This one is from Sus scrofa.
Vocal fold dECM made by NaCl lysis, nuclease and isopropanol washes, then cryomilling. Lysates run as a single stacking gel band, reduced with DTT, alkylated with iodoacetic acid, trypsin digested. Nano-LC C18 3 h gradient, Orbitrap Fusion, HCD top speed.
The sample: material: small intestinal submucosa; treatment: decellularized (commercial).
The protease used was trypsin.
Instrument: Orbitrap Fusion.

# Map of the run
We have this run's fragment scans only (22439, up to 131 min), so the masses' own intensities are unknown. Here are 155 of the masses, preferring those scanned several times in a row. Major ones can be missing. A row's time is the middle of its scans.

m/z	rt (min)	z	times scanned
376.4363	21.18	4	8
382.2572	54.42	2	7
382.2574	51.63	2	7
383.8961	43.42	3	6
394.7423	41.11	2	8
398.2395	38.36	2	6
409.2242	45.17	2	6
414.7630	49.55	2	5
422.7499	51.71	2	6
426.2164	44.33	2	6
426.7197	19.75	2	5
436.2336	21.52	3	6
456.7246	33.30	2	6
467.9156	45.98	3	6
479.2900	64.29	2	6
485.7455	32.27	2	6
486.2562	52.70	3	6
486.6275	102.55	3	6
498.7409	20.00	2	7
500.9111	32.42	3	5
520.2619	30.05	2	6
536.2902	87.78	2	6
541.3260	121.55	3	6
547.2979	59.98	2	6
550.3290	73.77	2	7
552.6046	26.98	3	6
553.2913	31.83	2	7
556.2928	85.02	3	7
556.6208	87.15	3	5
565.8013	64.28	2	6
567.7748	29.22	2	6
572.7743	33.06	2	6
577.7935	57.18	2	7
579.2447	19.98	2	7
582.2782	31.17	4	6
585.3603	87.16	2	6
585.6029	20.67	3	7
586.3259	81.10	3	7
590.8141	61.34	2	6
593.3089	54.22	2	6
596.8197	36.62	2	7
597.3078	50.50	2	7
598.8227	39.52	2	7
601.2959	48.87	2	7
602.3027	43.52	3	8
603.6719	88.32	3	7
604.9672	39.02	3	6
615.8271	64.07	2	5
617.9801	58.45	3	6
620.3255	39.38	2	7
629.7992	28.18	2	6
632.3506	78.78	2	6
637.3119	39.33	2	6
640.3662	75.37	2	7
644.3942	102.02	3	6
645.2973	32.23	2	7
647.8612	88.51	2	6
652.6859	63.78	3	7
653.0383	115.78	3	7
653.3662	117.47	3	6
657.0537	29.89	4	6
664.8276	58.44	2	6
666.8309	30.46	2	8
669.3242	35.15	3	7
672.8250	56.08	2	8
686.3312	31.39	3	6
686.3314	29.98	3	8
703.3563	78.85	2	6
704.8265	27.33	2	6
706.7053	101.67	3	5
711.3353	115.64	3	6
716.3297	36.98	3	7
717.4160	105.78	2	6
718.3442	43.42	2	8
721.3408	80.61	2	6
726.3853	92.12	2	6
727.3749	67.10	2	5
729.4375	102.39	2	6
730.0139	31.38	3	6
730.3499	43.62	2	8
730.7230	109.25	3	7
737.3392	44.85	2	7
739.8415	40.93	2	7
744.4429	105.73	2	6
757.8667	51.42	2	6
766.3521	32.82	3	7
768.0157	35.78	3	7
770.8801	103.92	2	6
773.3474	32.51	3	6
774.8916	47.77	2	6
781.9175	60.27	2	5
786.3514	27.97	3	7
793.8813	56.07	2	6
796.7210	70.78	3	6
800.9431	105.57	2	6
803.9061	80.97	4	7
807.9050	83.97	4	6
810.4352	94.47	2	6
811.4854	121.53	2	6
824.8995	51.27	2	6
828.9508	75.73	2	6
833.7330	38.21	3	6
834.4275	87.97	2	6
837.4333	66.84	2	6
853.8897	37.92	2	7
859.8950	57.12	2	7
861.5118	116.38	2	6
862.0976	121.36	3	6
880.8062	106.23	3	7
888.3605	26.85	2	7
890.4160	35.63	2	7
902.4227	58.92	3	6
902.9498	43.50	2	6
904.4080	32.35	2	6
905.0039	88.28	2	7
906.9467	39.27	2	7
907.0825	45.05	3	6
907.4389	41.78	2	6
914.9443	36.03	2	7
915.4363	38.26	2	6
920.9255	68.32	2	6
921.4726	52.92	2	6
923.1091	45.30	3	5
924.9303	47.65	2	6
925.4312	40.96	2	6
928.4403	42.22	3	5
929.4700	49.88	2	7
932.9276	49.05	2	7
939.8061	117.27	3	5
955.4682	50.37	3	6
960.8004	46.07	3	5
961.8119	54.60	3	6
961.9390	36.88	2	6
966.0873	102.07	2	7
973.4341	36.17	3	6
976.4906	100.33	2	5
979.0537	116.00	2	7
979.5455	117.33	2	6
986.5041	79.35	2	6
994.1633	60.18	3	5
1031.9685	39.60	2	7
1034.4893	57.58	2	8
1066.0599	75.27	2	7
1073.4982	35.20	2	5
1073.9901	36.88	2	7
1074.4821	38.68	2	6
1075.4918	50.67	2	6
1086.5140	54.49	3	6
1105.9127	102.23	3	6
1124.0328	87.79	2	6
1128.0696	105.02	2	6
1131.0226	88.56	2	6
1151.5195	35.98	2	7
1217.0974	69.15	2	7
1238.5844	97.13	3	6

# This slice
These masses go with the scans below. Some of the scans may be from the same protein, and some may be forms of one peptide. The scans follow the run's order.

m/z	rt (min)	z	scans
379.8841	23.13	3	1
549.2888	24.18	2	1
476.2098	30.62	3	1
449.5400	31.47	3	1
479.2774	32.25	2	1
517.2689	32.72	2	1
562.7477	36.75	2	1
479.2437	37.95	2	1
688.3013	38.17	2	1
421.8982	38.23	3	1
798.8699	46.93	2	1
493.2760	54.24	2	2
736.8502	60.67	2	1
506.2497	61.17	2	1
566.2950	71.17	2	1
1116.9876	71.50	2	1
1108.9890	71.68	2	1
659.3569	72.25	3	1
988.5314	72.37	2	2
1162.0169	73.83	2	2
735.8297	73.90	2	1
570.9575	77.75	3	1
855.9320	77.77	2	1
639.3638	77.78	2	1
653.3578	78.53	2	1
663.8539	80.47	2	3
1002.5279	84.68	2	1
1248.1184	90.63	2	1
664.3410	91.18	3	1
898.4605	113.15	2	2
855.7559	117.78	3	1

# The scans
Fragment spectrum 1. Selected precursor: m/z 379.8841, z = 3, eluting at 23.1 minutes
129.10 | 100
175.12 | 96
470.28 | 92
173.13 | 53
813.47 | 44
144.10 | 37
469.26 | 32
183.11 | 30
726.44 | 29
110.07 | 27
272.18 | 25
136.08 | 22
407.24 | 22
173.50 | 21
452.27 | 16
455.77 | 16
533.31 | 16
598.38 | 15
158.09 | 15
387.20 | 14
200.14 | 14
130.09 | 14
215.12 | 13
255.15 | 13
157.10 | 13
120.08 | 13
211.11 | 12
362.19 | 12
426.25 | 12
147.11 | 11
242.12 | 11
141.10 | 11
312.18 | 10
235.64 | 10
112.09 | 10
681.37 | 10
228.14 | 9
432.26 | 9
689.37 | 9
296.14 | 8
Top hit: INPSGAKPTPR - 0.99
From: Kelch domain-containing protein 4 (A0A8D1WLF2)
Peak assignments: 112.09: immonium R-NH3, 158.09: y1-NH3, 175.12: y1, 200.14: a2, 211.11: b2-NH3, 228.14: b2, 235.64: y4++, 242.12: int(PSG), 255.15: y2-NH3, 272.18: y2, 407.24: y8++, 452.27: y4-H2O, 455.77: y9++, 470.28: y4, 598.38: y5, 726.44: y7, 813.47: y8

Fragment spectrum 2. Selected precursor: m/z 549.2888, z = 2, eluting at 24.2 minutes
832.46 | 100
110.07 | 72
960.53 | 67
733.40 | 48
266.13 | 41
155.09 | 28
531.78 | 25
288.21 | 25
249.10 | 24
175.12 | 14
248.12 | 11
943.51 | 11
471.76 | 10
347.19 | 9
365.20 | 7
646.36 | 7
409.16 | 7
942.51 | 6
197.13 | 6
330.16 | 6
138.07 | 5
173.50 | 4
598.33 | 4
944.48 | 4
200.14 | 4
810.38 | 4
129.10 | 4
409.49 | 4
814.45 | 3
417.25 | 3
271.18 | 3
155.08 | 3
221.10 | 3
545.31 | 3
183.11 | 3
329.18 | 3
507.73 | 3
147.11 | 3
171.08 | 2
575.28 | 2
Top hit: HQVSTQEIR - 0.99
From: Protein HP-20 homolog (LOC110258309, A0A4X1SQY6)
Peak assignments: 110.07: immonium H, 175.12: y1, 248.12: b2-H2O, 249.10: b2-NH3, 266.13: b2, 271.18: y2-NH3, 288.21: y2, 347.19: b3-H2O, 365.20: b3, 417.25: y3, 471.76: y8-H2O++, 545.31: y4, 646.36: y5, 733.40: y6, 810.38: b7, 814.45: y7-H2O, 832.46: y7, 942.51: y8-H2O, 943.51: y8-NH3, 960.53: y8

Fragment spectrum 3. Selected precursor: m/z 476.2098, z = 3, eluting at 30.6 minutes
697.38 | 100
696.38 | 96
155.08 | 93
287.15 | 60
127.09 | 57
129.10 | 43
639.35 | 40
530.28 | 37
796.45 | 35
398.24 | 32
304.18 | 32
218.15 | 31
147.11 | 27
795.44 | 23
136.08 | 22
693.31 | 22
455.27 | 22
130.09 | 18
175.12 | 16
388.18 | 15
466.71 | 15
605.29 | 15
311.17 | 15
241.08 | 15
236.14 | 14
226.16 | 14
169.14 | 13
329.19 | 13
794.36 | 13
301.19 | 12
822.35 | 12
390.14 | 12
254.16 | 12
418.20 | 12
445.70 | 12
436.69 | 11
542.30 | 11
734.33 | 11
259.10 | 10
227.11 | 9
Top hit: FRPEM(+31.99)EEEEAK - 0.90
From: Proteasome subunit beta type-7 (PSMB7, A1XQU1)
Peak assignments: 129.10: y1-H2O, 130.09: y1-NH3, 147.11: y1, 218.15: y2, 287.15: b2-NH3, 304.18: b2, 329.19: y3-H2O, 390.14: int(PEM(+31.99)), 530.28: b4, 605.29: y5, 693.31: b5, 734.33: y6, 794.36: a6, 822.35: b6

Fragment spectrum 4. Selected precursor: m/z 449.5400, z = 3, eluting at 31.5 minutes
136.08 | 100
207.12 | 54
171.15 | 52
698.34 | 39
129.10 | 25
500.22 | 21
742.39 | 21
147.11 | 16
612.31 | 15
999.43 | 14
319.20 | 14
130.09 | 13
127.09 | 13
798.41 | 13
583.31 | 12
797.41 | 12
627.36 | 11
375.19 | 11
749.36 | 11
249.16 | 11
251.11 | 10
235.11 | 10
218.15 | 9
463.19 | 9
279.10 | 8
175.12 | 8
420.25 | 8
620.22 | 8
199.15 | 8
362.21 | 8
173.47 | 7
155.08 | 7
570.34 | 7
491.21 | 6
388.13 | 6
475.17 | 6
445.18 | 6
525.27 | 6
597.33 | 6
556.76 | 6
Top hit: AYISM(+31.99)HSYSQK - 0.90
From: Carboxypeptidase B2 (CPB2, A0A8D1BB67)
Peak assignments: 129.10: y1-H2O, 130.09: y1-NH3, 136.08: immonium Y, 147.11: y1, 207.12: a2, 235.11: b2, 251.11: int(SY), 362.21: y3, 375.19: y6++, 388.13: int(SM(+31.99)H), 475.17: int(SM(+31.99)HS), 491.21: y8-H2O++, 500.22: y8++, 525.27: y4, 556.76: y9++, 612.31: y5, 749.36: y6, 999.43: y8

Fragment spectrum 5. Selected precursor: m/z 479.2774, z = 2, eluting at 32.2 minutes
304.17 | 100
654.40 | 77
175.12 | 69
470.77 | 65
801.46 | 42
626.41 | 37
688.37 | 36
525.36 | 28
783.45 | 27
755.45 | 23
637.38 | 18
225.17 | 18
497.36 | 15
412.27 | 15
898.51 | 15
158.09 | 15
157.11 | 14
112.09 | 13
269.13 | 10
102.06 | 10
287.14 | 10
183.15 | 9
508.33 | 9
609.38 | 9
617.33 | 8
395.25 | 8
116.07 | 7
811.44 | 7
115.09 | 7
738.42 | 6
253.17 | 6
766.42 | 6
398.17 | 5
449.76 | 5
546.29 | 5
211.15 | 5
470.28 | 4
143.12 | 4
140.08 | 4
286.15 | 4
Top hit: RLAALEER - 0.99
From: Olfactomedin like 3 (OLFML3, H6UWK6)
Peak assignments: 102.06: immonium E, 112.09: immonium R-NH3, 157.11: y1-H2O, 158.09: y1-NH3, 175.12: y1, 253.17: b2-NH3, 286.15: y2-H2O, 287.14: y2-NH3, 304.17: y2, 395.25: b4-NH3, 412.27: b4, 470.28: p-H2O++, 470.77: p-NH3++, 497.36: a5, 508.33: b5-NH3, 525.36: b5, 546.29: y4, 617.33: y5, 626.41: a6, 637.38: b6-NH3, 654.40: b6, 688.37: y6, 755.45: a7, 766.42: b7-NH3, 783.45: b7, 801.46: y7

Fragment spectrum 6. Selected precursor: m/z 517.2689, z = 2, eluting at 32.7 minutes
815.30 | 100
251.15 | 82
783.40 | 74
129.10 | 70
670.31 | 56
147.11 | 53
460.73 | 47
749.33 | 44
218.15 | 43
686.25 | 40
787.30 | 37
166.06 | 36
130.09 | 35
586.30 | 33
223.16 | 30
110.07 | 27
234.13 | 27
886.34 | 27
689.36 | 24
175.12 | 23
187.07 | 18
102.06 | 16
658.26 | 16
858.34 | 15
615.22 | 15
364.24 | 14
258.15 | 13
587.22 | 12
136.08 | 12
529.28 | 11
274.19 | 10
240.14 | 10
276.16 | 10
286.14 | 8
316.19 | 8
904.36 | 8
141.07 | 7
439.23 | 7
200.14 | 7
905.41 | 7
Top hit: IHIGSSYEK - 0.99
From: Carboxypeptidase B2 (CPB2, A0A8D1BB67)
Peak assignments: 102.06: immonium E, 110.07: immonium H, 129.10: y1-H2O, 130.09: y1-NH3, 136.08: immonium Y, 147.11: y1, 223.16: a2, 251.15: b2, 258.15: y2-H2O, 276.16: y2, 364.24: b3, 439.23: y3, 460.73: y8++, 670.31: y6, 783.40: y7

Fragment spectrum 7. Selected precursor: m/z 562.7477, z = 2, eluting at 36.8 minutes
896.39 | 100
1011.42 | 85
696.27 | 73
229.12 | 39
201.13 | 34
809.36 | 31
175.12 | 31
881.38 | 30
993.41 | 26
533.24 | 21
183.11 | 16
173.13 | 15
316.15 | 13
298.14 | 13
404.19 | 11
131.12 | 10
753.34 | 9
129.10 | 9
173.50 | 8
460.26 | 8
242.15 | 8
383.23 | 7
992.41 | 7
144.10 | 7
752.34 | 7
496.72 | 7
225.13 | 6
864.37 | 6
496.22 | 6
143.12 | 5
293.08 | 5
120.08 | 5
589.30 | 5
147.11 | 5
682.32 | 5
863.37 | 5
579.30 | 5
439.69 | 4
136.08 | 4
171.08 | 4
Top hit: IDSLM(+31.99)ENDR - 0.90
From: Clusterin (CLU, Q29549)
Peak assignments: 175.12: y1, 201.13: a2, 229.12: b2, 293.08: int(M(+31.99)E), 298.14: b3-H2O, 316.15: b3, 404.19: y3, 439.69: y7-H2O++, 533.24: y4, 696.27: y5, 809.36: y6, 896.39: y7, 993.41: y8-H2O, 1011.42: y8

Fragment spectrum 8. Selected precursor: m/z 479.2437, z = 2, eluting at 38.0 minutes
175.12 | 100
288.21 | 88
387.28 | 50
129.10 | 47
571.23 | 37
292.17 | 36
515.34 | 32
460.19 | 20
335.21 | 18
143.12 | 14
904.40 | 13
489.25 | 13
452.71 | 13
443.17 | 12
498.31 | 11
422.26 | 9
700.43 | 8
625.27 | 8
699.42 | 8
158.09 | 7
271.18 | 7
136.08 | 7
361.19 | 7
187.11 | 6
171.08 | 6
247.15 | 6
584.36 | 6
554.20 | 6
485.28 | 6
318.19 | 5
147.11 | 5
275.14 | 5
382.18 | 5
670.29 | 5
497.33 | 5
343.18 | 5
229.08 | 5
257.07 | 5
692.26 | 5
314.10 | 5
Top hit: KYC(+47.98)QVIR - 0.90
From: Large ribosomal subunit protein uL3 (RPL3, Q29293)
Peak assignments: 136.08: immonium Y, 158.09: y1-NH3, 175.12: y1, 271.18: y2-NH3, 275.14: b2-NH3, 288.21: y2, 292.17: b2, 387.28: y3, 443.17: b3, 497.33: y4-H2O, 498.31: y4-NH3, 515.34: y4, 554.20: b4-NH3, 571.23: b4, 670.29: b5

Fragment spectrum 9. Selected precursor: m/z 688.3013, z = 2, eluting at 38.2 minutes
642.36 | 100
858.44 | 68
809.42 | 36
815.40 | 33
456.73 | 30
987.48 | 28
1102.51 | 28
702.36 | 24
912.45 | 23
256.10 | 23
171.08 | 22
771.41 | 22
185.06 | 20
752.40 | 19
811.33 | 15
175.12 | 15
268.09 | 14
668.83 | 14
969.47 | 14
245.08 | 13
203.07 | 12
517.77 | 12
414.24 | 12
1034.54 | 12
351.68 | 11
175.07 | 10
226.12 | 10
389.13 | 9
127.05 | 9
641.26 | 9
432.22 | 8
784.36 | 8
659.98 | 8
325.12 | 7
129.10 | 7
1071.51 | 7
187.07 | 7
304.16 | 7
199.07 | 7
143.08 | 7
Top hit: DSADESEPIQER - 0.99
From: Palladin (A0A8D1TUU9)
Peak assignments: 175.07: a2, 175.12: y1, 185.06: b2-H2O, 187.07: int(AD), 203.07: b2, 245.08: int(DE), 256.10: b3-H2O, 304.16: y2, 389.13: b4, 432.22: y3, 642.36: y5, 771.41: y6, 858.44: y7, 969.47: y8-H2O, 987.48: y8, 1102.51: y9

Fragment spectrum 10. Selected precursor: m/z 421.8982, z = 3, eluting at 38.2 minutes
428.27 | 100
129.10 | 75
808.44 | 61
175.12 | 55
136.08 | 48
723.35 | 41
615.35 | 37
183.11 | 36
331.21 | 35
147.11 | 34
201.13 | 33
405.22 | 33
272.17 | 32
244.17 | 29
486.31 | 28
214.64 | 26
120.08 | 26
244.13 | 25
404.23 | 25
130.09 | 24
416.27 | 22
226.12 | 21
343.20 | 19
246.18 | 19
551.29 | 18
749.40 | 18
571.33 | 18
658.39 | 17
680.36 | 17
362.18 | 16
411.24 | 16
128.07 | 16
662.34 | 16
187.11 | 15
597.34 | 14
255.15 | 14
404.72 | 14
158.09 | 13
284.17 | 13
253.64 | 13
Top hit: K(+58.01)GHAVGDIPGVR - 0.65 / something else - 0.35
From: Small ribosomal subunit protein uS12 (RPS23, Q6SA96), if the peptide is right
Peak assignments: 158.09: y1-NH3, 175.12: y1, 214.64: y4++, 226.12: b2-H2O, 244.13: b2, 331.21: y3, 362.18: b7++, 411.24: y4-NH3, 428.27: y4, 551.29: b5, 723.35: b7

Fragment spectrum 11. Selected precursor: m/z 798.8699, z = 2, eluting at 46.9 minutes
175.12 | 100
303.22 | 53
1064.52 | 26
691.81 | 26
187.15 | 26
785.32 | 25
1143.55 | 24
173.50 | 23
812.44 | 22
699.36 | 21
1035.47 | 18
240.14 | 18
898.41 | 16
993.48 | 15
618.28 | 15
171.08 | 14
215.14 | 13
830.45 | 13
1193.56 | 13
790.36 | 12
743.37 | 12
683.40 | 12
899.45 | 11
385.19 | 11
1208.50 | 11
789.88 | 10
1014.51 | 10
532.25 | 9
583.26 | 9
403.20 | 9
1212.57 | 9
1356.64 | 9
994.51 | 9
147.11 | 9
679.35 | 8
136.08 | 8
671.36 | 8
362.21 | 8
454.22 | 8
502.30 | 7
Top hit: TIFAEHISDEC(+47.98)KR - 0.85 / something else - 0.15
From: Large ribosomal subunit protein uL3 (RPL3, Q29293)
Peak assignments: 175.12: y1, 187.15: a2, 215.14: b2, 303.22: y2, 362.21: b3, 454.22: y3, 583.26: y4, 618.28: y10++, 671.36: a6, 691.81: y11++, 699.36: b6, 785.32: y6, 789.88: p-H2O++, 790.36: p-NH3++, 812.44: b7, 898.41: y7, 1014.51: b9, 1035.47: y8, 1143.55: b10

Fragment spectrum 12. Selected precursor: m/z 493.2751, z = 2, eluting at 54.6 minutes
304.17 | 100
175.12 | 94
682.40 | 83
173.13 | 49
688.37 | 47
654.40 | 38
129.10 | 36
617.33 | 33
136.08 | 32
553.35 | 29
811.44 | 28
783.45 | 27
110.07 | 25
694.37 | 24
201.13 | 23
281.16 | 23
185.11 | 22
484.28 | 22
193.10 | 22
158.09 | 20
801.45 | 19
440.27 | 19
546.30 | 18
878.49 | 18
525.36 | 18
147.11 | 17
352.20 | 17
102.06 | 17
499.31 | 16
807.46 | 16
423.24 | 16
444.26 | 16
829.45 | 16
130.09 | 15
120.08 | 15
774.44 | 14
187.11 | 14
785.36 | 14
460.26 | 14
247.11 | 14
Compared with scan 5, the neutral mass is about 28.00 Da heavier. Recurring here: that scan's y1, y2, y4, y5, y6 and y7. Shifted by that mass: that scan's b4 to 440.27, b5 to 553.35, b6 to 682.40, b7 to 811.44.
Top hit: (+27.99)-RLAALEER - 0.90
From: Olfactomedin like 3 (OLFML3, H6UWK6)
Peak assignments: 102.06: immonium E, 158.09: y1-NH3, 175.12: y1, 185.11: b1, 281.16: b2-NH3, 304.17: y2, 352.20: b3-NH3, 423.24: b4-NH3, 440.27: b4, 484.28: p-H2O++, 525.36: a5, 546.30: y4, 553.35: b5, 617.33: y5, 654.40: a6, 682.40: b6, 688.37: y6, 783.45: y7-H2O, 801.45: y7, 811.44: b7

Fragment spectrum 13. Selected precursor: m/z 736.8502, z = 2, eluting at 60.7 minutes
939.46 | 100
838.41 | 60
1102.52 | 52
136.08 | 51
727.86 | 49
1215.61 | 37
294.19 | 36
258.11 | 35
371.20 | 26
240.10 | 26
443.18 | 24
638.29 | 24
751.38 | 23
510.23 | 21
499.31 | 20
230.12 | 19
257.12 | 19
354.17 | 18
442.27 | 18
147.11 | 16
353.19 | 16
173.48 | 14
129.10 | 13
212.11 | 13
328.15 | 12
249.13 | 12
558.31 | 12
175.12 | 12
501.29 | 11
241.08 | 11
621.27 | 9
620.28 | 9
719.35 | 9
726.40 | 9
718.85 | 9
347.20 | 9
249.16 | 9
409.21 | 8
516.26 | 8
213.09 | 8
Top hit: QELYTSLQM(+31.99)AEK - 0.90
From: Clusterin (CLU, Q29549)
Peak assignments: 129.10: y1-H2O, 136.08: immonium Y, 147.11: y1, 230.12: a2, 240.10: b2-H2O, 241.08: b2-NH3, 258.11: b2, 347.20: y3, 353.19: b3-H2O, 354.17: b3-NH3, 371.20: b3, 510.23: y4, 516.26: b4-H2O, 620.28: y5-H2O, 621.27: y5-NH3, 638.29: y5, 727.86: p-H2O++, 751.38: y6, 838.41: y7, 939.46: y8, 1102.52: y9, 1215.61: y10

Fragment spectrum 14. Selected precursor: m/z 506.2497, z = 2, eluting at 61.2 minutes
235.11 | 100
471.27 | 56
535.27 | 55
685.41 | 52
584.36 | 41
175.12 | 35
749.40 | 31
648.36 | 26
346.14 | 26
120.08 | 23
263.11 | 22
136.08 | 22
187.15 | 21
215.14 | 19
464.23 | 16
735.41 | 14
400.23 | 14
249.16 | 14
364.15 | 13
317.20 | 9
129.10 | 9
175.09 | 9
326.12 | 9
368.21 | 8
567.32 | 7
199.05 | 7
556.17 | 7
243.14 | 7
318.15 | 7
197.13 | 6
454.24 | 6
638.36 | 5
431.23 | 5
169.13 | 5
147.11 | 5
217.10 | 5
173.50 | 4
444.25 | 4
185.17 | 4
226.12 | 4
Top hit: DFTLAM(+15.99)AAR - 0.99
From: Olfactomedin like 3 (OLFML3, H6UWK6)
Peak assignments: 120.08: immonium F, 175.12: y1, 187.15: int(TL-CO), 197.13: int(TL-H2O), 215.14: int(TL), 235.11: a2, 263.11: b2, 317.20: y3, 346.14: b3-H2O, 364.15: b3, 400.23: y4-CH4SO, 464.23: y4, 471.27: y5-CH4SO, 535.27: y5, 584.36: y6-CH4SO, 648.36: y6, 685.41: y7-CH4SO, 749.40: y7

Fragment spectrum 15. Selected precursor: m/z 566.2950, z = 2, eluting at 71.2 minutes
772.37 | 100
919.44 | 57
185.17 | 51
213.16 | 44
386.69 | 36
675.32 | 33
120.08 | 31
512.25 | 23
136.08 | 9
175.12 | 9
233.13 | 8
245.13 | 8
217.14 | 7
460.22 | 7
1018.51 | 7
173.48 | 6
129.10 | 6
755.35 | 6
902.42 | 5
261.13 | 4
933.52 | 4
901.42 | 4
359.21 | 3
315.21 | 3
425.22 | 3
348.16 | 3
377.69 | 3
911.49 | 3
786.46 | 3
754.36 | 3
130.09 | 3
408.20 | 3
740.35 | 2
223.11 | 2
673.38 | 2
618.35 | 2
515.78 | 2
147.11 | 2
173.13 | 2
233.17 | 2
Top hit: IVFPYSYSR - 0.99
From: Carboxypeptidase B2 (CPB2, A0A8D1BB67)
Peak assignments: 120.08: immonium F, 136.08: immonium Y, 175.12: y1, 185.17: a2, 213.16: b2, 233.13: int(PY-CO), 245.13: y2-NH3, 261.13: int(PY), 348.16: int(PYS), 377.69: y6-H2O++, 386.69: y6++, 408.20: y3-NH3, 425.22: y3, 460.22: y7++, 512.25: y4, 675.32: y5, 754.36: y6-H2O, 755.35: y6-NH3, 772.37: y6, 902.42: y7-NH3, 919.44: y7, 1018.51: y8

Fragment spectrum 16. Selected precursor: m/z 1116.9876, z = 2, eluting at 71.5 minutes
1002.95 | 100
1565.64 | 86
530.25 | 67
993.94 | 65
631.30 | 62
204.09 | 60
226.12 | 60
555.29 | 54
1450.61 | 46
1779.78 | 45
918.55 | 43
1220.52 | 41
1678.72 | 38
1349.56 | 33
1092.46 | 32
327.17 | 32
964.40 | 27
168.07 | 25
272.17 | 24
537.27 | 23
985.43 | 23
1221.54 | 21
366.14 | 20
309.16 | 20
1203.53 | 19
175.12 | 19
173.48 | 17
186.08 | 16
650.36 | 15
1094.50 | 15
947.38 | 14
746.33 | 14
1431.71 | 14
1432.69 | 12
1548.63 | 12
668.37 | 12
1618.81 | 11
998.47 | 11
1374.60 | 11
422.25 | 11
Top hit: LDPQTLDTEQQW(+31.99)DTPC(+58.01)PR - 0.90
From: Olfactomedin like 3 (OLFML3, H6UWK6)
Peak assignments: 175.12: y1, 226.12: int(PQ), 272.17: y2, 309.16: int(PQT-H2O), 327.17: int(PQT), 530.25: y4, 537.27: b5-H2O, 555.29: b5, 631.30: y5, 650.36: b6-H2O, 668.37: b6, 746.33: y6, 947.38: y7-NH3, 964.40: y7, 993.94: y16-H2O++, 1002.95: y16++, 1092.46: y8, 1220.52: y9, 1349.56: y10, 1450.61: y11, 1565.64: y12, 1678.72: y13, 1779.78: y14

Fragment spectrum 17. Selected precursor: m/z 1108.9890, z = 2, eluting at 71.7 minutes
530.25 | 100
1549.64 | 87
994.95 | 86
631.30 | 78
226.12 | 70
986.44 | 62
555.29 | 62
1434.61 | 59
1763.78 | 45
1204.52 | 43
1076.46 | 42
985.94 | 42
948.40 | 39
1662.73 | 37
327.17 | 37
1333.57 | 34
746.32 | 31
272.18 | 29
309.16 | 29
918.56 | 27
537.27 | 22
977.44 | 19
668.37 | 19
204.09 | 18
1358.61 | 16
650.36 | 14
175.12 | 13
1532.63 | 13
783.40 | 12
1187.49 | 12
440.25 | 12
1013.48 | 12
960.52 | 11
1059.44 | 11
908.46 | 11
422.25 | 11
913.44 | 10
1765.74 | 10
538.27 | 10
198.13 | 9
Against scan 16, this peptide measures about 16.00 Da lighter. The peaks in common include scan 16's b5, b6, y1, y2, y4, y5 and y6. Moved by the same mass: scan 16's y7 to 948.40, y8 to 1076.46, y9 to 1204.52, y10 to 1333.57, y11 to 1434.61.
Top hit: LDPQTLDTEQQW(+15.99)DTPC(+58.01)PR - 0.90
From: Olfactomedin like 3 (OLFML3, H6UWK6)
Peak assignments: 175.12: y1, 198.13: int(PQ-CO), 226.12: int(PQ), 272.18: y2, 309.16: int(PQT-H2O), 327.17: int(PQT), 440.25: int(PQTL), 530.25: y4, 537.27: b5-H2O, 555.29: b5, 631.30: y5, 650.36: b6-H2O, 668.37: b6, 746.32: y6, 783.40: b7, 948.40: y7, 985.94: y16-H2O++, 986.44: y16-NH3++, 994.95: y16++, 1013.48: b9, 1059.44: y8-NH3, 1076.46: y8, 1187.49: y9-NH3, 1204.52: y9, 1333.57: y10, 1434.61: y11, 1549.64: y12, 1662.73: y13, 1763.78: y14

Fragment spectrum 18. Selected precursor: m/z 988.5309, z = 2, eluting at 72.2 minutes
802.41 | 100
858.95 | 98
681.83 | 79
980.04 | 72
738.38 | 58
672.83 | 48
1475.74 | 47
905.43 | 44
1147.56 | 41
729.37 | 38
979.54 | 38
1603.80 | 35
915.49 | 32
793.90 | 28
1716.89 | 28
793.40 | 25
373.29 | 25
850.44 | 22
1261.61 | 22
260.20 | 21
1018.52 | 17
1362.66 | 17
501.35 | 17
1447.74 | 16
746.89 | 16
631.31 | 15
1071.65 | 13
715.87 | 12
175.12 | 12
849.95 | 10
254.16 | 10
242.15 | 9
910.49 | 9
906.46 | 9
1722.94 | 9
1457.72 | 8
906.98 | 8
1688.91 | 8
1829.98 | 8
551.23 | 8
Top hit: RPPGGPGGGGDLENTLQLIK - 0.99
From: Olfactomedin like 3 (OLFML3, H6UWK6)
Peak assignments: 242.15: int(LQ), 254.16: b2, 260.20: y2, 373.29: y3, 501.35: y4, 631.31: b14++, 672.83: b15-H2O++, 681.83: b15++, 729.37: b16-H2O++, 738.38: b16++, 793.40: b17-H2O++, 793.90: b17-NH3++, 802.41: b17++, 849.95: b18-H2O++, 850.44: b18-NH3++, 858.95: b18++, 905.43: b11, 906.98: b19-NH3++, 910.49: y19++, 915.49: b19++, 979.54: p-H2O++, 980.04: p-NH3++, 1018.52: b12, 1071.65: y9, 1147.56: b13, 1261.61: b14, 1362.66: b15, 1447.74: a16, 1457.72: b16-H2O, 1475.74: b16, 1603.80: b17, 1716.89: b18, 1722.94: y18, 1829.98: b19

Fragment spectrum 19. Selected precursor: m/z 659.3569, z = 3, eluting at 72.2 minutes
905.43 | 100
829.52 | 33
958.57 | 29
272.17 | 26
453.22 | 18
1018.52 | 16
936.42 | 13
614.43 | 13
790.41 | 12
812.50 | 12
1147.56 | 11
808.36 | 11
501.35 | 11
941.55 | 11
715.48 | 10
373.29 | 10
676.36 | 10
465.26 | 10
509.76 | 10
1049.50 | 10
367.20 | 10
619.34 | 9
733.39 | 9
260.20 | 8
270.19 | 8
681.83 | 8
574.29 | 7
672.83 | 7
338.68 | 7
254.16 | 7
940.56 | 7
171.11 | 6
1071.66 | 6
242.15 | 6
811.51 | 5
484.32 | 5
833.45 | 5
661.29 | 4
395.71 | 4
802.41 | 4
The same neutral mass as scan 18, at another charge and at about the same time. The peaks in common include scan 18's b12, b13, b15++, b17++, y2, y3, y4 and y9.
Top hit: RPPGGPGGGGDLENTLQLIK - 0.99
From: Olfactomedin like 3 (OLFML3, H6UWK6)
Peak assignments: 242.15: int(LQ), 254.16: b2, 260.20: y2, 338.68: b8++, 367.20: b9++, 373.29: y3, 395.71: b10++, 453.22: b11++, 465.26: b5, 484.32: y4-NH3, 501.35: y4, 509.76: b12++, 574.29: b13++, 614.43: y5, 619.34: b7, 672.83: b15-H2O++, 676.36: b8, 681.83: b15++, 715.48: y6, 733.39: b9, 790.41: b10, 802.41: b17++, 811.51: y7-H2O, 812.50: y7-NH3, 829.52: y7, 905.43: b11, 940.56: y8-H2O, 941.55: y8-NH3, 958.57: y8, 1018.52: b12, 1071.66: y9, 1147.56: b13

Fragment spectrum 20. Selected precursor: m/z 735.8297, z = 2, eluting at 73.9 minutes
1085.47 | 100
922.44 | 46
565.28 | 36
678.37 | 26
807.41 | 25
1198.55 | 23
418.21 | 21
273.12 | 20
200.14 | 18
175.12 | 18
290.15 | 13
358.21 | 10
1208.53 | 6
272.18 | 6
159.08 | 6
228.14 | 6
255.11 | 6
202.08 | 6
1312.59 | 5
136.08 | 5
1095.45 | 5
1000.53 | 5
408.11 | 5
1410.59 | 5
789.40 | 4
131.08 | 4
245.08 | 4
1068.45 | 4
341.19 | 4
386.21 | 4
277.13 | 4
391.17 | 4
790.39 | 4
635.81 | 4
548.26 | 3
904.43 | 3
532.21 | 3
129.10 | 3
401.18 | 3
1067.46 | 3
Top hit: ASNIM(+31.99)DELFQDR - 0.90
From: Clusterin (CLU, Q29549)
Peak assignments: 131.08: a2, 159.08: b2, 175.12: y1, 200.14: int(NI-CO), 202.08: int(SN), 228.14: int(NI), 245.08: int(DE), 255.11: b3-H2O, 273.12: b3, 277.13: int(IM(+31.99)), 290.15: y2, 358.21: a4, 386.21: b4, 391.17: int(NIM(+31.99)), 401.18: y3-NH3, 408.11: int(M(+31.99)DE), 418.21: y3, 532.21: b5-NH3, 548.26: y4-NH3, 565.28: y4, 678.37: y5, 789.40: y6-H2O, 807.41: y6, 904.43: y7-H2O, 922.44: y7, 1067.46: y8-H2O, 1068.45: y8-NH3, 1085.47: y8, 1198.55: y9, 1312.59: y10

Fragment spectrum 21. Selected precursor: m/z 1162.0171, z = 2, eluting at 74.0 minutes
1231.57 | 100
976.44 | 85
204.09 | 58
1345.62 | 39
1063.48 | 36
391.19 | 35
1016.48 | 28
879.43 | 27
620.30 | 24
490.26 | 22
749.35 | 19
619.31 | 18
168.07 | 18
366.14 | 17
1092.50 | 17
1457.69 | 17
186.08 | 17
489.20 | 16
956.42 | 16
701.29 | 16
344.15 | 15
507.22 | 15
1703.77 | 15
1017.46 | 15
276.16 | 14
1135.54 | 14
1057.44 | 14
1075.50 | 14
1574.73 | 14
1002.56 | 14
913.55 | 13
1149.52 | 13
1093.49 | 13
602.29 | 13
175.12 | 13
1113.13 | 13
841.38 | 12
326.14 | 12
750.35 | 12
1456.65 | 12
Top hit: EVDYLETQNPASPC(+58.01)VEVDEK - 0.99
From: Olfactomedin like 3 (OLFML3, H6UWK6)
Peak assignments: 276.16: y2, 326.14: b3-H2O, 344.15: b3, 391.19: y3, 489.20: b4-H2O, 490.26: y4, 507.22: b4, 602.29: b5-H2O, 619.31: y5, 620.30: b5, 701.29: int(PC(+58.01)VEVD), 749.35: b6, 976.44: y8, 1063.48: y9, 1092.50: b9, 1231.57: y11, 1345.62: y12, 1456.65: y13-NH3, 1574.73: y14, 1703.77: y15

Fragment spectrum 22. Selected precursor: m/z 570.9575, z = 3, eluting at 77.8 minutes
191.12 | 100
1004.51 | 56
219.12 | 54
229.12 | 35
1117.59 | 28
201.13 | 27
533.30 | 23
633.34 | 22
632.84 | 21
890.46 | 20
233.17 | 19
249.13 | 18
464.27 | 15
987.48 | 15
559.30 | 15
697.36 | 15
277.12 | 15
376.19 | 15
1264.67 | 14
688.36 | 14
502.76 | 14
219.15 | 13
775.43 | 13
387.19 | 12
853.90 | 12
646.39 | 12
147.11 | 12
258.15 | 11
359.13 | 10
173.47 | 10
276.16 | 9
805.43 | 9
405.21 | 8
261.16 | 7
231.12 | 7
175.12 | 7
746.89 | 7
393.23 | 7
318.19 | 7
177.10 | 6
Top hit: AFVEFLNDEIKEEK - 0.99
From: Complement component 1 Q subcomponent-binding protein, mitochondrial (C1QBP, A0A0D5BWD2)
Peak assignments: 147.11: y1, 191.12: a2, 201.13: int(VE-CO), 219.12: b2, 229.12: int(VE), 233.17: int(FL-CO), 249.13: int(EF-CO), 258.15: y2-H2O, 261.16: int(FL), 276.16: y2, 277.12: int(EF), 318.19: b3, 359.13: int(NDE), 376.19: int(FVE), 387.19: y3-H2O, 405.21: y3, 502.76: y8++, 533.30: y4, 559.30: y9++, 632.84: y10++, 633.34: y10++ M+1, 646.39: y5, 688.36: y11-H2O++, 697.36: y11++, 746.89: y12++, 775.43: y6, 890.46: y7, 987.48: y8-NH3, 1004.51: y8, 1117.59: y9, 1264.67: y10

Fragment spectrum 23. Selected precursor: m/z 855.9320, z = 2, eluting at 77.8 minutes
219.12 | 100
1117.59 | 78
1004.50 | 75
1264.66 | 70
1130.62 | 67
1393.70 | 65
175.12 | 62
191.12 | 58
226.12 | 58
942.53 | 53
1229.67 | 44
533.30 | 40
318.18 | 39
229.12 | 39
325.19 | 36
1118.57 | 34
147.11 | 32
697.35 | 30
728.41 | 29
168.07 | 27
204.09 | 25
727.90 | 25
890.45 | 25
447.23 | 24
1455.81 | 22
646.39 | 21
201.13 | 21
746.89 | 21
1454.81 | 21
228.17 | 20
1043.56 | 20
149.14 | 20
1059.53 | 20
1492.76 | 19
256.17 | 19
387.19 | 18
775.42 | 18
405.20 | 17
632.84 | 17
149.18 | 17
The same neutral mass as scan 22, in a different charge state and at about the same time. The peaks in common include scan 22's y6, y7, y8, y9, y10, y10++, y11++ and y12++.
Top hit: AFVEFLNDEIKEEK - 0.99
From: Complement component 1 Q subcomponent-binding protein, mitochondrial (C1QBP, A0A0D5BWD2)
Peak assignments: 147.11: y1, 191.12: a2, 201.13: int(VE-CO), 219.12: b2, 229.12: int(VE), 318.18: b3, 387.19: y3-H2O, 405.20: y3, 447.23: b4, 533.30: y4, 632.84: y10++, 646.39: y5, 697.35: y11++, 746.89: y12++, 775.42: y6, 890.45: y7, 1004.50: y8, 1117.59: y9, 1264.66: y10, 1393.70: y11, 1492.76: y12

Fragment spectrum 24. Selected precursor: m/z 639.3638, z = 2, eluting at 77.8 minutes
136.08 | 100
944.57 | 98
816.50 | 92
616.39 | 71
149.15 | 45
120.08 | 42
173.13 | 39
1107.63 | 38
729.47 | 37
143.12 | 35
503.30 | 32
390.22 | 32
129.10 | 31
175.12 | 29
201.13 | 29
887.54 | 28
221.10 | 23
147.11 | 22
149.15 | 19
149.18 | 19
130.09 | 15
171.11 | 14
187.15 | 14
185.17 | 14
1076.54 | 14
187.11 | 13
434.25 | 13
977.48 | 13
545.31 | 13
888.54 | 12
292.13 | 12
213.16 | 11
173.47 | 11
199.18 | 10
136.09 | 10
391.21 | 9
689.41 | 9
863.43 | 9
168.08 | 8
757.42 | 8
Top hit: GIYGASILLSQR - 0.99
From: Transcobalamin-1 (TCN1, P17630)
Peak assignments: 136.08: immonium Y, 143.12: a2, 171.11: b2, 173.13: int(SI-CO), 175.12: y1, 201.13: int(SI), 221.10: int(YG), 292.13: int(YGA), 390.22: y3, 391.21: b4, 503.30: y4, 616.39: y5, 729.47: y6, 816.50: y7, 887.54: y8, 888.54: b9, 944.57: y9, 1107.63: y10

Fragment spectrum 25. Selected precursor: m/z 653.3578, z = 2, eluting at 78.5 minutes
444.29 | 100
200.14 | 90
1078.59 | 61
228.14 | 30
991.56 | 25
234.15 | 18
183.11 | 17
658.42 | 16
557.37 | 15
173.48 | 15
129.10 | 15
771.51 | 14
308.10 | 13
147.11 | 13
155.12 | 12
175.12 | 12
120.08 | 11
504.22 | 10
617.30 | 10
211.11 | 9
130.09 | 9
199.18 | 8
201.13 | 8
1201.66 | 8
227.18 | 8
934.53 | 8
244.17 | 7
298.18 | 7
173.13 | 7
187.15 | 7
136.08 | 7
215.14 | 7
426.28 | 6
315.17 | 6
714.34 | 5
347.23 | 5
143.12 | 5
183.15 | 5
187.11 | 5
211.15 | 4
Top hit: NLSGM(+31.99)LTLPLSK - 0.90
From: Protein HP-20 homolog (LOC110258309, A0A4X1SQY6)
Peak assignments: 129.10: y1-H2O, 130.09: y1-NH3, 147.11: y1, 173.13: int(LS-CO), 183.11: int(LS-H2O), 183.15: int(LP-CO), 187.15: int(LT-CO), 200.14: a2, 201.13: int(LS), 211.11: b2-NH3, 211.15: int(LP), 215.14: int(LT), 228.14: b2, 234.15: y2, 298.18: int(PLS), 308.10: int(SGM(+31.99)), 315.17: b3, 347.23: y3, 426.28: y4-H2O, 444.29: y4, 557.37: y5, 658.42: y6, 771.51: y7, 934.53: y8, 991.56: y9, 1078.59: y10

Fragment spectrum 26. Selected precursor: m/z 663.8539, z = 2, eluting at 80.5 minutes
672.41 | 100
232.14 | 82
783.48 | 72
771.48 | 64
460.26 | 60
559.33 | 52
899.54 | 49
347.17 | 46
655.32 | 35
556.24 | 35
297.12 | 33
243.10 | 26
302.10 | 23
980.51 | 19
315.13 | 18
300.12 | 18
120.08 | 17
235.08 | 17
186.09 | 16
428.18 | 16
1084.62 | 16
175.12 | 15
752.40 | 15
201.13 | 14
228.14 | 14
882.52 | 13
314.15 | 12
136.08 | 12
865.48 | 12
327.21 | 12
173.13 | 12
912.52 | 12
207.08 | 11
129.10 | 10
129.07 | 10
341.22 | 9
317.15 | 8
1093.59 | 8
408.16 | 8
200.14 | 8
Top hit: (+42.01)-AEGQQVLVLDGR - 0.99
From: Large ribosomal subunit protein uL13 (A0A8D1MQP2)
Peak assignments: 175.12: y1, 186.09: int(GQ), 200.14: int(QV-CO), 228.14: int(QV), 232.14: y2, 243.10: b2, 297.12: int(EGQ-H2O), 300.12: b3, 314.15: int(GQQ), 315.13: int(EGQ), 341.22: int(QVL), 347.17: y3, 428.18: b4, 460.26: y4, 556.24: b5, 559.33: y5, 655.32: b6, 672.41: y6, 771.48: y7, 882.52: y8-NH3, 899.54: y8, 1084.62: y10

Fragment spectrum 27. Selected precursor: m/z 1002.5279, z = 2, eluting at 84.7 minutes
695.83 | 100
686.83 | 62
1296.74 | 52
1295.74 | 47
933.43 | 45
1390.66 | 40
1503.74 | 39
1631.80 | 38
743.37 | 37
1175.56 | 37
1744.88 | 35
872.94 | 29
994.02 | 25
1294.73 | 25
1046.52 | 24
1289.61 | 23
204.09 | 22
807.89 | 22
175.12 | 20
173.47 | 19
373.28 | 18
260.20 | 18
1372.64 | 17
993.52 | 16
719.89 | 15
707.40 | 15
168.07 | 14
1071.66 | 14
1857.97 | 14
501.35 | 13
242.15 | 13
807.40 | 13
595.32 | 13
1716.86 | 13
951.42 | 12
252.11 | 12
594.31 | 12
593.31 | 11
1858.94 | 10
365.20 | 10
Top hit: none found

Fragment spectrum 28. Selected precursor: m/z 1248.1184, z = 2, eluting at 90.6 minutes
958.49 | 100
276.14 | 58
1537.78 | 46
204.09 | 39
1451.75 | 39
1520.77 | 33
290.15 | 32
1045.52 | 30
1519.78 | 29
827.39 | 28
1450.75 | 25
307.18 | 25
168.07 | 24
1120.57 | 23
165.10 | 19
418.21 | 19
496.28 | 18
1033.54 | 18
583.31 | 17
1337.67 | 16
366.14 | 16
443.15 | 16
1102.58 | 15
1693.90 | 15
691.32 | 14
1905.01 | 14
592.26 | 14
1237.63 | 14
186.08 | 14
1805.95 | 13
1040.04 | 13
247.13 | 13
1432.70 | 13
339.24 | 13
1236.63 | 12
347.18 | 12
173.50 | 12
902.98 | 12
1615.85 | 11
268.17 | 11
Top hit: AAFQPEASPSHLTLSPGLVESEDL - 0.90
From: Palladin (A0A8D1TUU9)
Peak assignments: 247.13: y2, 268.17: int(PGL), 290.15: b3, 347.18: int(AFQ), 418.21: b4, 496.28: int(PGLVE), 583.31: int(PGLVES), 592.26: y5, 691.32: y6, 902.98: b18++, 958.49: y9, 1045.52: y10, 1337.67: b13, 1450.75: b14, 1451.75: b14 M+1, 1519.78: b15-H2O, 1520.77: b15-H2O M+1, 1537.78: b15, 1693.90: y16

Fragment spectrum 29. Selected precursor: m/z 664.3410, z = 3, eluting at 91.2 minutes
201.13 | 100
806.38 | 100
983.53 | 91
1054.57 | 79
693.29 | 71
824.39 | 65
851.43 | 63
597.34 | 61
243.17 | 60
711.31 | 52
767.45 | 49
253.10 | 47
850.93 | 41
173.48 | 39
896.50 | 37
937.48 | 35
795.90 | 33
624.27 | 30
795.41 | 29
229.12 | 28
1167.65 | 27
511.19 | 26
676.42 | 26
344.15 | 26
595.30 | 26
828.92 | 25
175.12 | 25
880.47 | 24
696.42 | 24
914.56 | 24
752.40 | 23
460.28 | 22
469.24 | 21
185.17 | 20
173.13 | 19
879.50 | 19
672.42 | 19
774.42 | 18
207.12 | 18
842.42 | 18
Top hit: DHEELSLLASEAVHAIEK - 0.99
From: Carboxypeptidase B2 (CPB2, A0A8D1BB67)
Peak assignments: 173.13: int(LS-CO), 201.13: int(LS), 253.10: b2, 460.28: y4, 469.24: b8++, 511.19: b4, 597.34: y5, 624.27: b5, 693.29: b6-H2O, 696.42: y6, 711.31: b6, 767.45: y7, 806.38: b7-H2O, 824.39: b7, 896.50: y8, 937.48: b8, 983.53: y9, 1054.57: y10, 1167.65: y11

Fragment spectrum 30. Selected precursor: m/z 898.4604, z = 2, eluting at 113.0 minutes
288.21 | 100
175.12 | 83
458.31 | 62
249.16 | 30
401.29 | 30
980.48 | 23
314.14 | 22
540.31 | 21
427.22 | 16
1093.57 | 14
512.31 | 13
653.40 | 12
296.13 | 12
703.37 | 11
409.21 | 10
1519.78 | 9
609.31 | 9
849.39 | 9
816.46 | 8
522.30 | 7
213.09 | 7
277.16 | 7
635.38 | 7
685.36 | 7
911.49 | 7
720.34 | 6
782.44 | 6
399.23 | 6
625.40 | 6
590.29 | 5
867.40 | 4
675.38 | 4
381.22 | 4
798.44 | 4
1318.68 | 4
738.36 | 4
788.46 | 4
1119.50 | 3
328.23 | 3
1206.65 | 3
Top hit: YLPDTLLLEEC(+47.98)GLLR - 0.90
From: Catechol O-methyltransferase (COMT, Q99028)
Peak assignments: 175.12: y1, 213.09: int(PD), 249.16: a2, 277.16: b2, 288.21: y2, 296.13: int(PDT-H2O), 314.14: int(PDT), 328.23: int(TLL), 401.29: y3, 427.22: int(LPDT), 458.31: y4, 540.31: int(PDTLL), 590.29: b5, 609.31: y5, 653.40: int(PDTLLL), 675.38: a6, 685.36: b6-H2O, 703.37: b6, 720.34: y6-H2O, 738.36: y6, 788.46: a7, 798.44: b7-H2O, 816.46: b7, 849.39: y7-H2O, 867.40: y7, 980.48: y8, 1093.57: y9, 1206.65: y10, 1519.78: y13

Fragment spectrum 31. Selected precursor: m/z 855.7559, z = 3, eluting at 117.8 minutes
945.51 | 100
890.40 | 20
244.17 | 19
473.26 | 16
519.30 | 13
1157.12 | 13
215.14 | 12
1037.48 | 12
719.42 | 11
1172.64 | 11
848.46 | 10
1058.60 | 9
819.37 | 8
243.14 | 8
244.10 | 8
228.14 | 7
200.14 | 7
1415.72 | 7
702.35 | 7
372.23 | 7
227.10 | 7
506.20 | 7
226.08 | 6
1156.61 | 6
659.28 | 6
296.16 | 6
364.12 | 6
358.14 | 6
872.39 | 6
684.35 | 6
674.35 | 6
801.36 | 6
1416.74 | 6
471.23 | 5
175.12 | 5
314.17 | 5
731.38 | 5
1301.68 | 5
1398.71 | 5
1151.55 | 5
Top hit: ELAAEM(+31.99)AAAFLNENLPESIFGAPK - 0.85 / something else - 0.15
From: Splicing factor 3B subunit 3 (SF3B3, A0A8D1ZRL6)
Peak assignments: 200.14: int(LN-CO), 215.14: a2, 226.08: int(NE-H2O), 227.10: int(PE), 228.14: int(LN), 243.14: b2, 244.10: int(NE), 244.17: y2, 296.16: b3-H2O, 314.17: b3, 358.14: int(NEN), 364.12: int(AEM(+31.99)), 372.23: y4, 471.23: int(LNEN), 473.26: y9++, 519.30: y5, 659.28: b6-H2O, 719.42: y7, 801.36: b8-H2O, 819.37: b8, 848.46: y8, 872.39: b9-H2O, 890.40: b9, 945.51: y9, 1037.48: b10, 1058.60: y10, 1172.64: y11, 1301.68: y12, 1398.71: y13-NH3, 1415.72: y13

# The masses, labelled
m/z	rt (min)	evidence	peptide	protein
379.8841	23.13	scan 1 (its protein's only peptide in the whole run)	INPSGAKPTPR	Kelch domain-containing protein 4 (A0A8D1WLF2) (rests on one peptide)
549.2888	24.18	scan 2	HQVSTQEIR	Protein HP-20 homolog (A0A4X1SQY6)
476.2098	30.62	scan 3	FRPEM(+31.99)EEEEAK	PSMB7
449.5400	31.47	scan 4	AYISM(+31.99)HSYSQK	CPB2
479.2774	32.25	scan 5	RLAALEER	OLFML3
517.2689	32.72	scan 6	IHIGSSYEK	CPB2
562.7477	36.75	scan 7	IDSLM(+31.99)ENDR	CLU
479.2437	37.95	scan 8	KYC(+47.98)QVIR	RPL3
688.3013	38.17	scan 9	DSADESEPIQER	Palladin (A0A8D1TUU9)
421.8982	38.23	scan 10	K(+58.01)GHAVGDIPGVR (uncertain)	RPS23, if the peptide is right
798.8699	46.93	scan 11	TIFAEHISDEC(+47.98)KR	RPL3
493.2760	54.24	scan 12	(+27.99)-RLAALEER	OLFML3
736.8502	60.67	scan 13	QELYTSLQM(+31.99)AEK	CLU
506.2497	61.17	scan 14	DFTLAM(+15.99)AAR	OLFML3
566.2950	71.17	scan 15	IVFPYSYSR	CPB2
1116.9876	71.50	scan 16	LDPQTLDTEQQW(+31.99)DTPC(+58.01)PR	OLFML3
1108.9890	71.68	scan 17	LDPQTLDTEQQW(+15.99)DTPC(+58.01)PR	OLFML3
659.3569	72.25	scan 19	RPPGGPGGGGDLENTLQLIK	OLFML3
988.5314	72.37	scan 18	RPPGGPGGGGDLENTLQLIK	OLFML3
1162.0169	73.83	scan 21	EVDYLETQNPASPC(+58.01)VEVDEK	OLFML3
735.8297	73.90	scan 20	ASNIM(+31.99)DELFQDR	CLU
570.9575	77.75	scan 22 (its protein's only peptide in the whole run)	AFVEFLNDEIKEEK	C1QBP (rests on one peptide)
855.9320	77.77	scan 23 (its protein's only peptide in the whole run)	AFVEFLNDEIKEEK	C1QBP (rests on one peptide)
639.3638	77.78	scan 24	GIYGASILLSQR	TCN1
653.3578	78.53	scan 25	NLSGM(+31.99)LTLPLSK	Protein HP-20 homolog (A0A4X1SQY6)
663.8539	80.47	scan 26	(+42.01)-AEGQQVLVLDGR	Large ribosomal subunit protein uL13 (A0A8D1MQP2)
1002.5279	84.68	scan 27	unassigned	-
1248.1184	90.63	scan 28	AAFQPEASPSHLTLSPGLVESEDL	Palladin (A0A8D1TUU9)
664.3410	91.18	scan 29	DHEELSLLASEAVHAIEK	CPB2
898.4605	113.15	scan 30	YLPDTLLLEEC(+47.98)GLLR	COMT
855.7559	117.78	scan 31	ELAAEM(+31.99)AAAFLNENLPESIFGAPK	SF3B3

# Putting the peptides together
- Scans 2 and 25: 2 peptides of Protein HP-20 homolog (LOC110258309, A0A4X1SQY6). These scans cover residues 140-160 of its 189 residues.
- Scans 4, 6, 15 and 29: 4 peptides of Carboxypeptidase B2 (CPB2, A0A8D1BB67). These scans cover residues 147-155, 305-324 and 329-346 of its 423 residues.
- Scans 5, 12, 14, 16, 17, 18, 19 and 21: 5 peptides of Olfactomedin like 3 (OLFML3, H6UWK6). These scans cover residues 33-40, 93-112, 189-197, 225-244 and 302-319 of its 407 residues.
- Scans 7, 13 and 20: 3 peptides of Clusterin (CLU, Q29549). These scans cover residues 159-167, 183-194 and 324-335 of its 446 residues.
- Scans 8 and 11: 2 peptides of Large ribosomal subunit protein uL3 (RPL3, Q29293). These scans cover residues 104-116 and 155-161 of its 403 residues.
- Scans 9 and 28: 2 peptides of Palladin (A0A8D1TUU9). These scans cover residues 1090-1101 and 1330-1353 of its 1353 residues.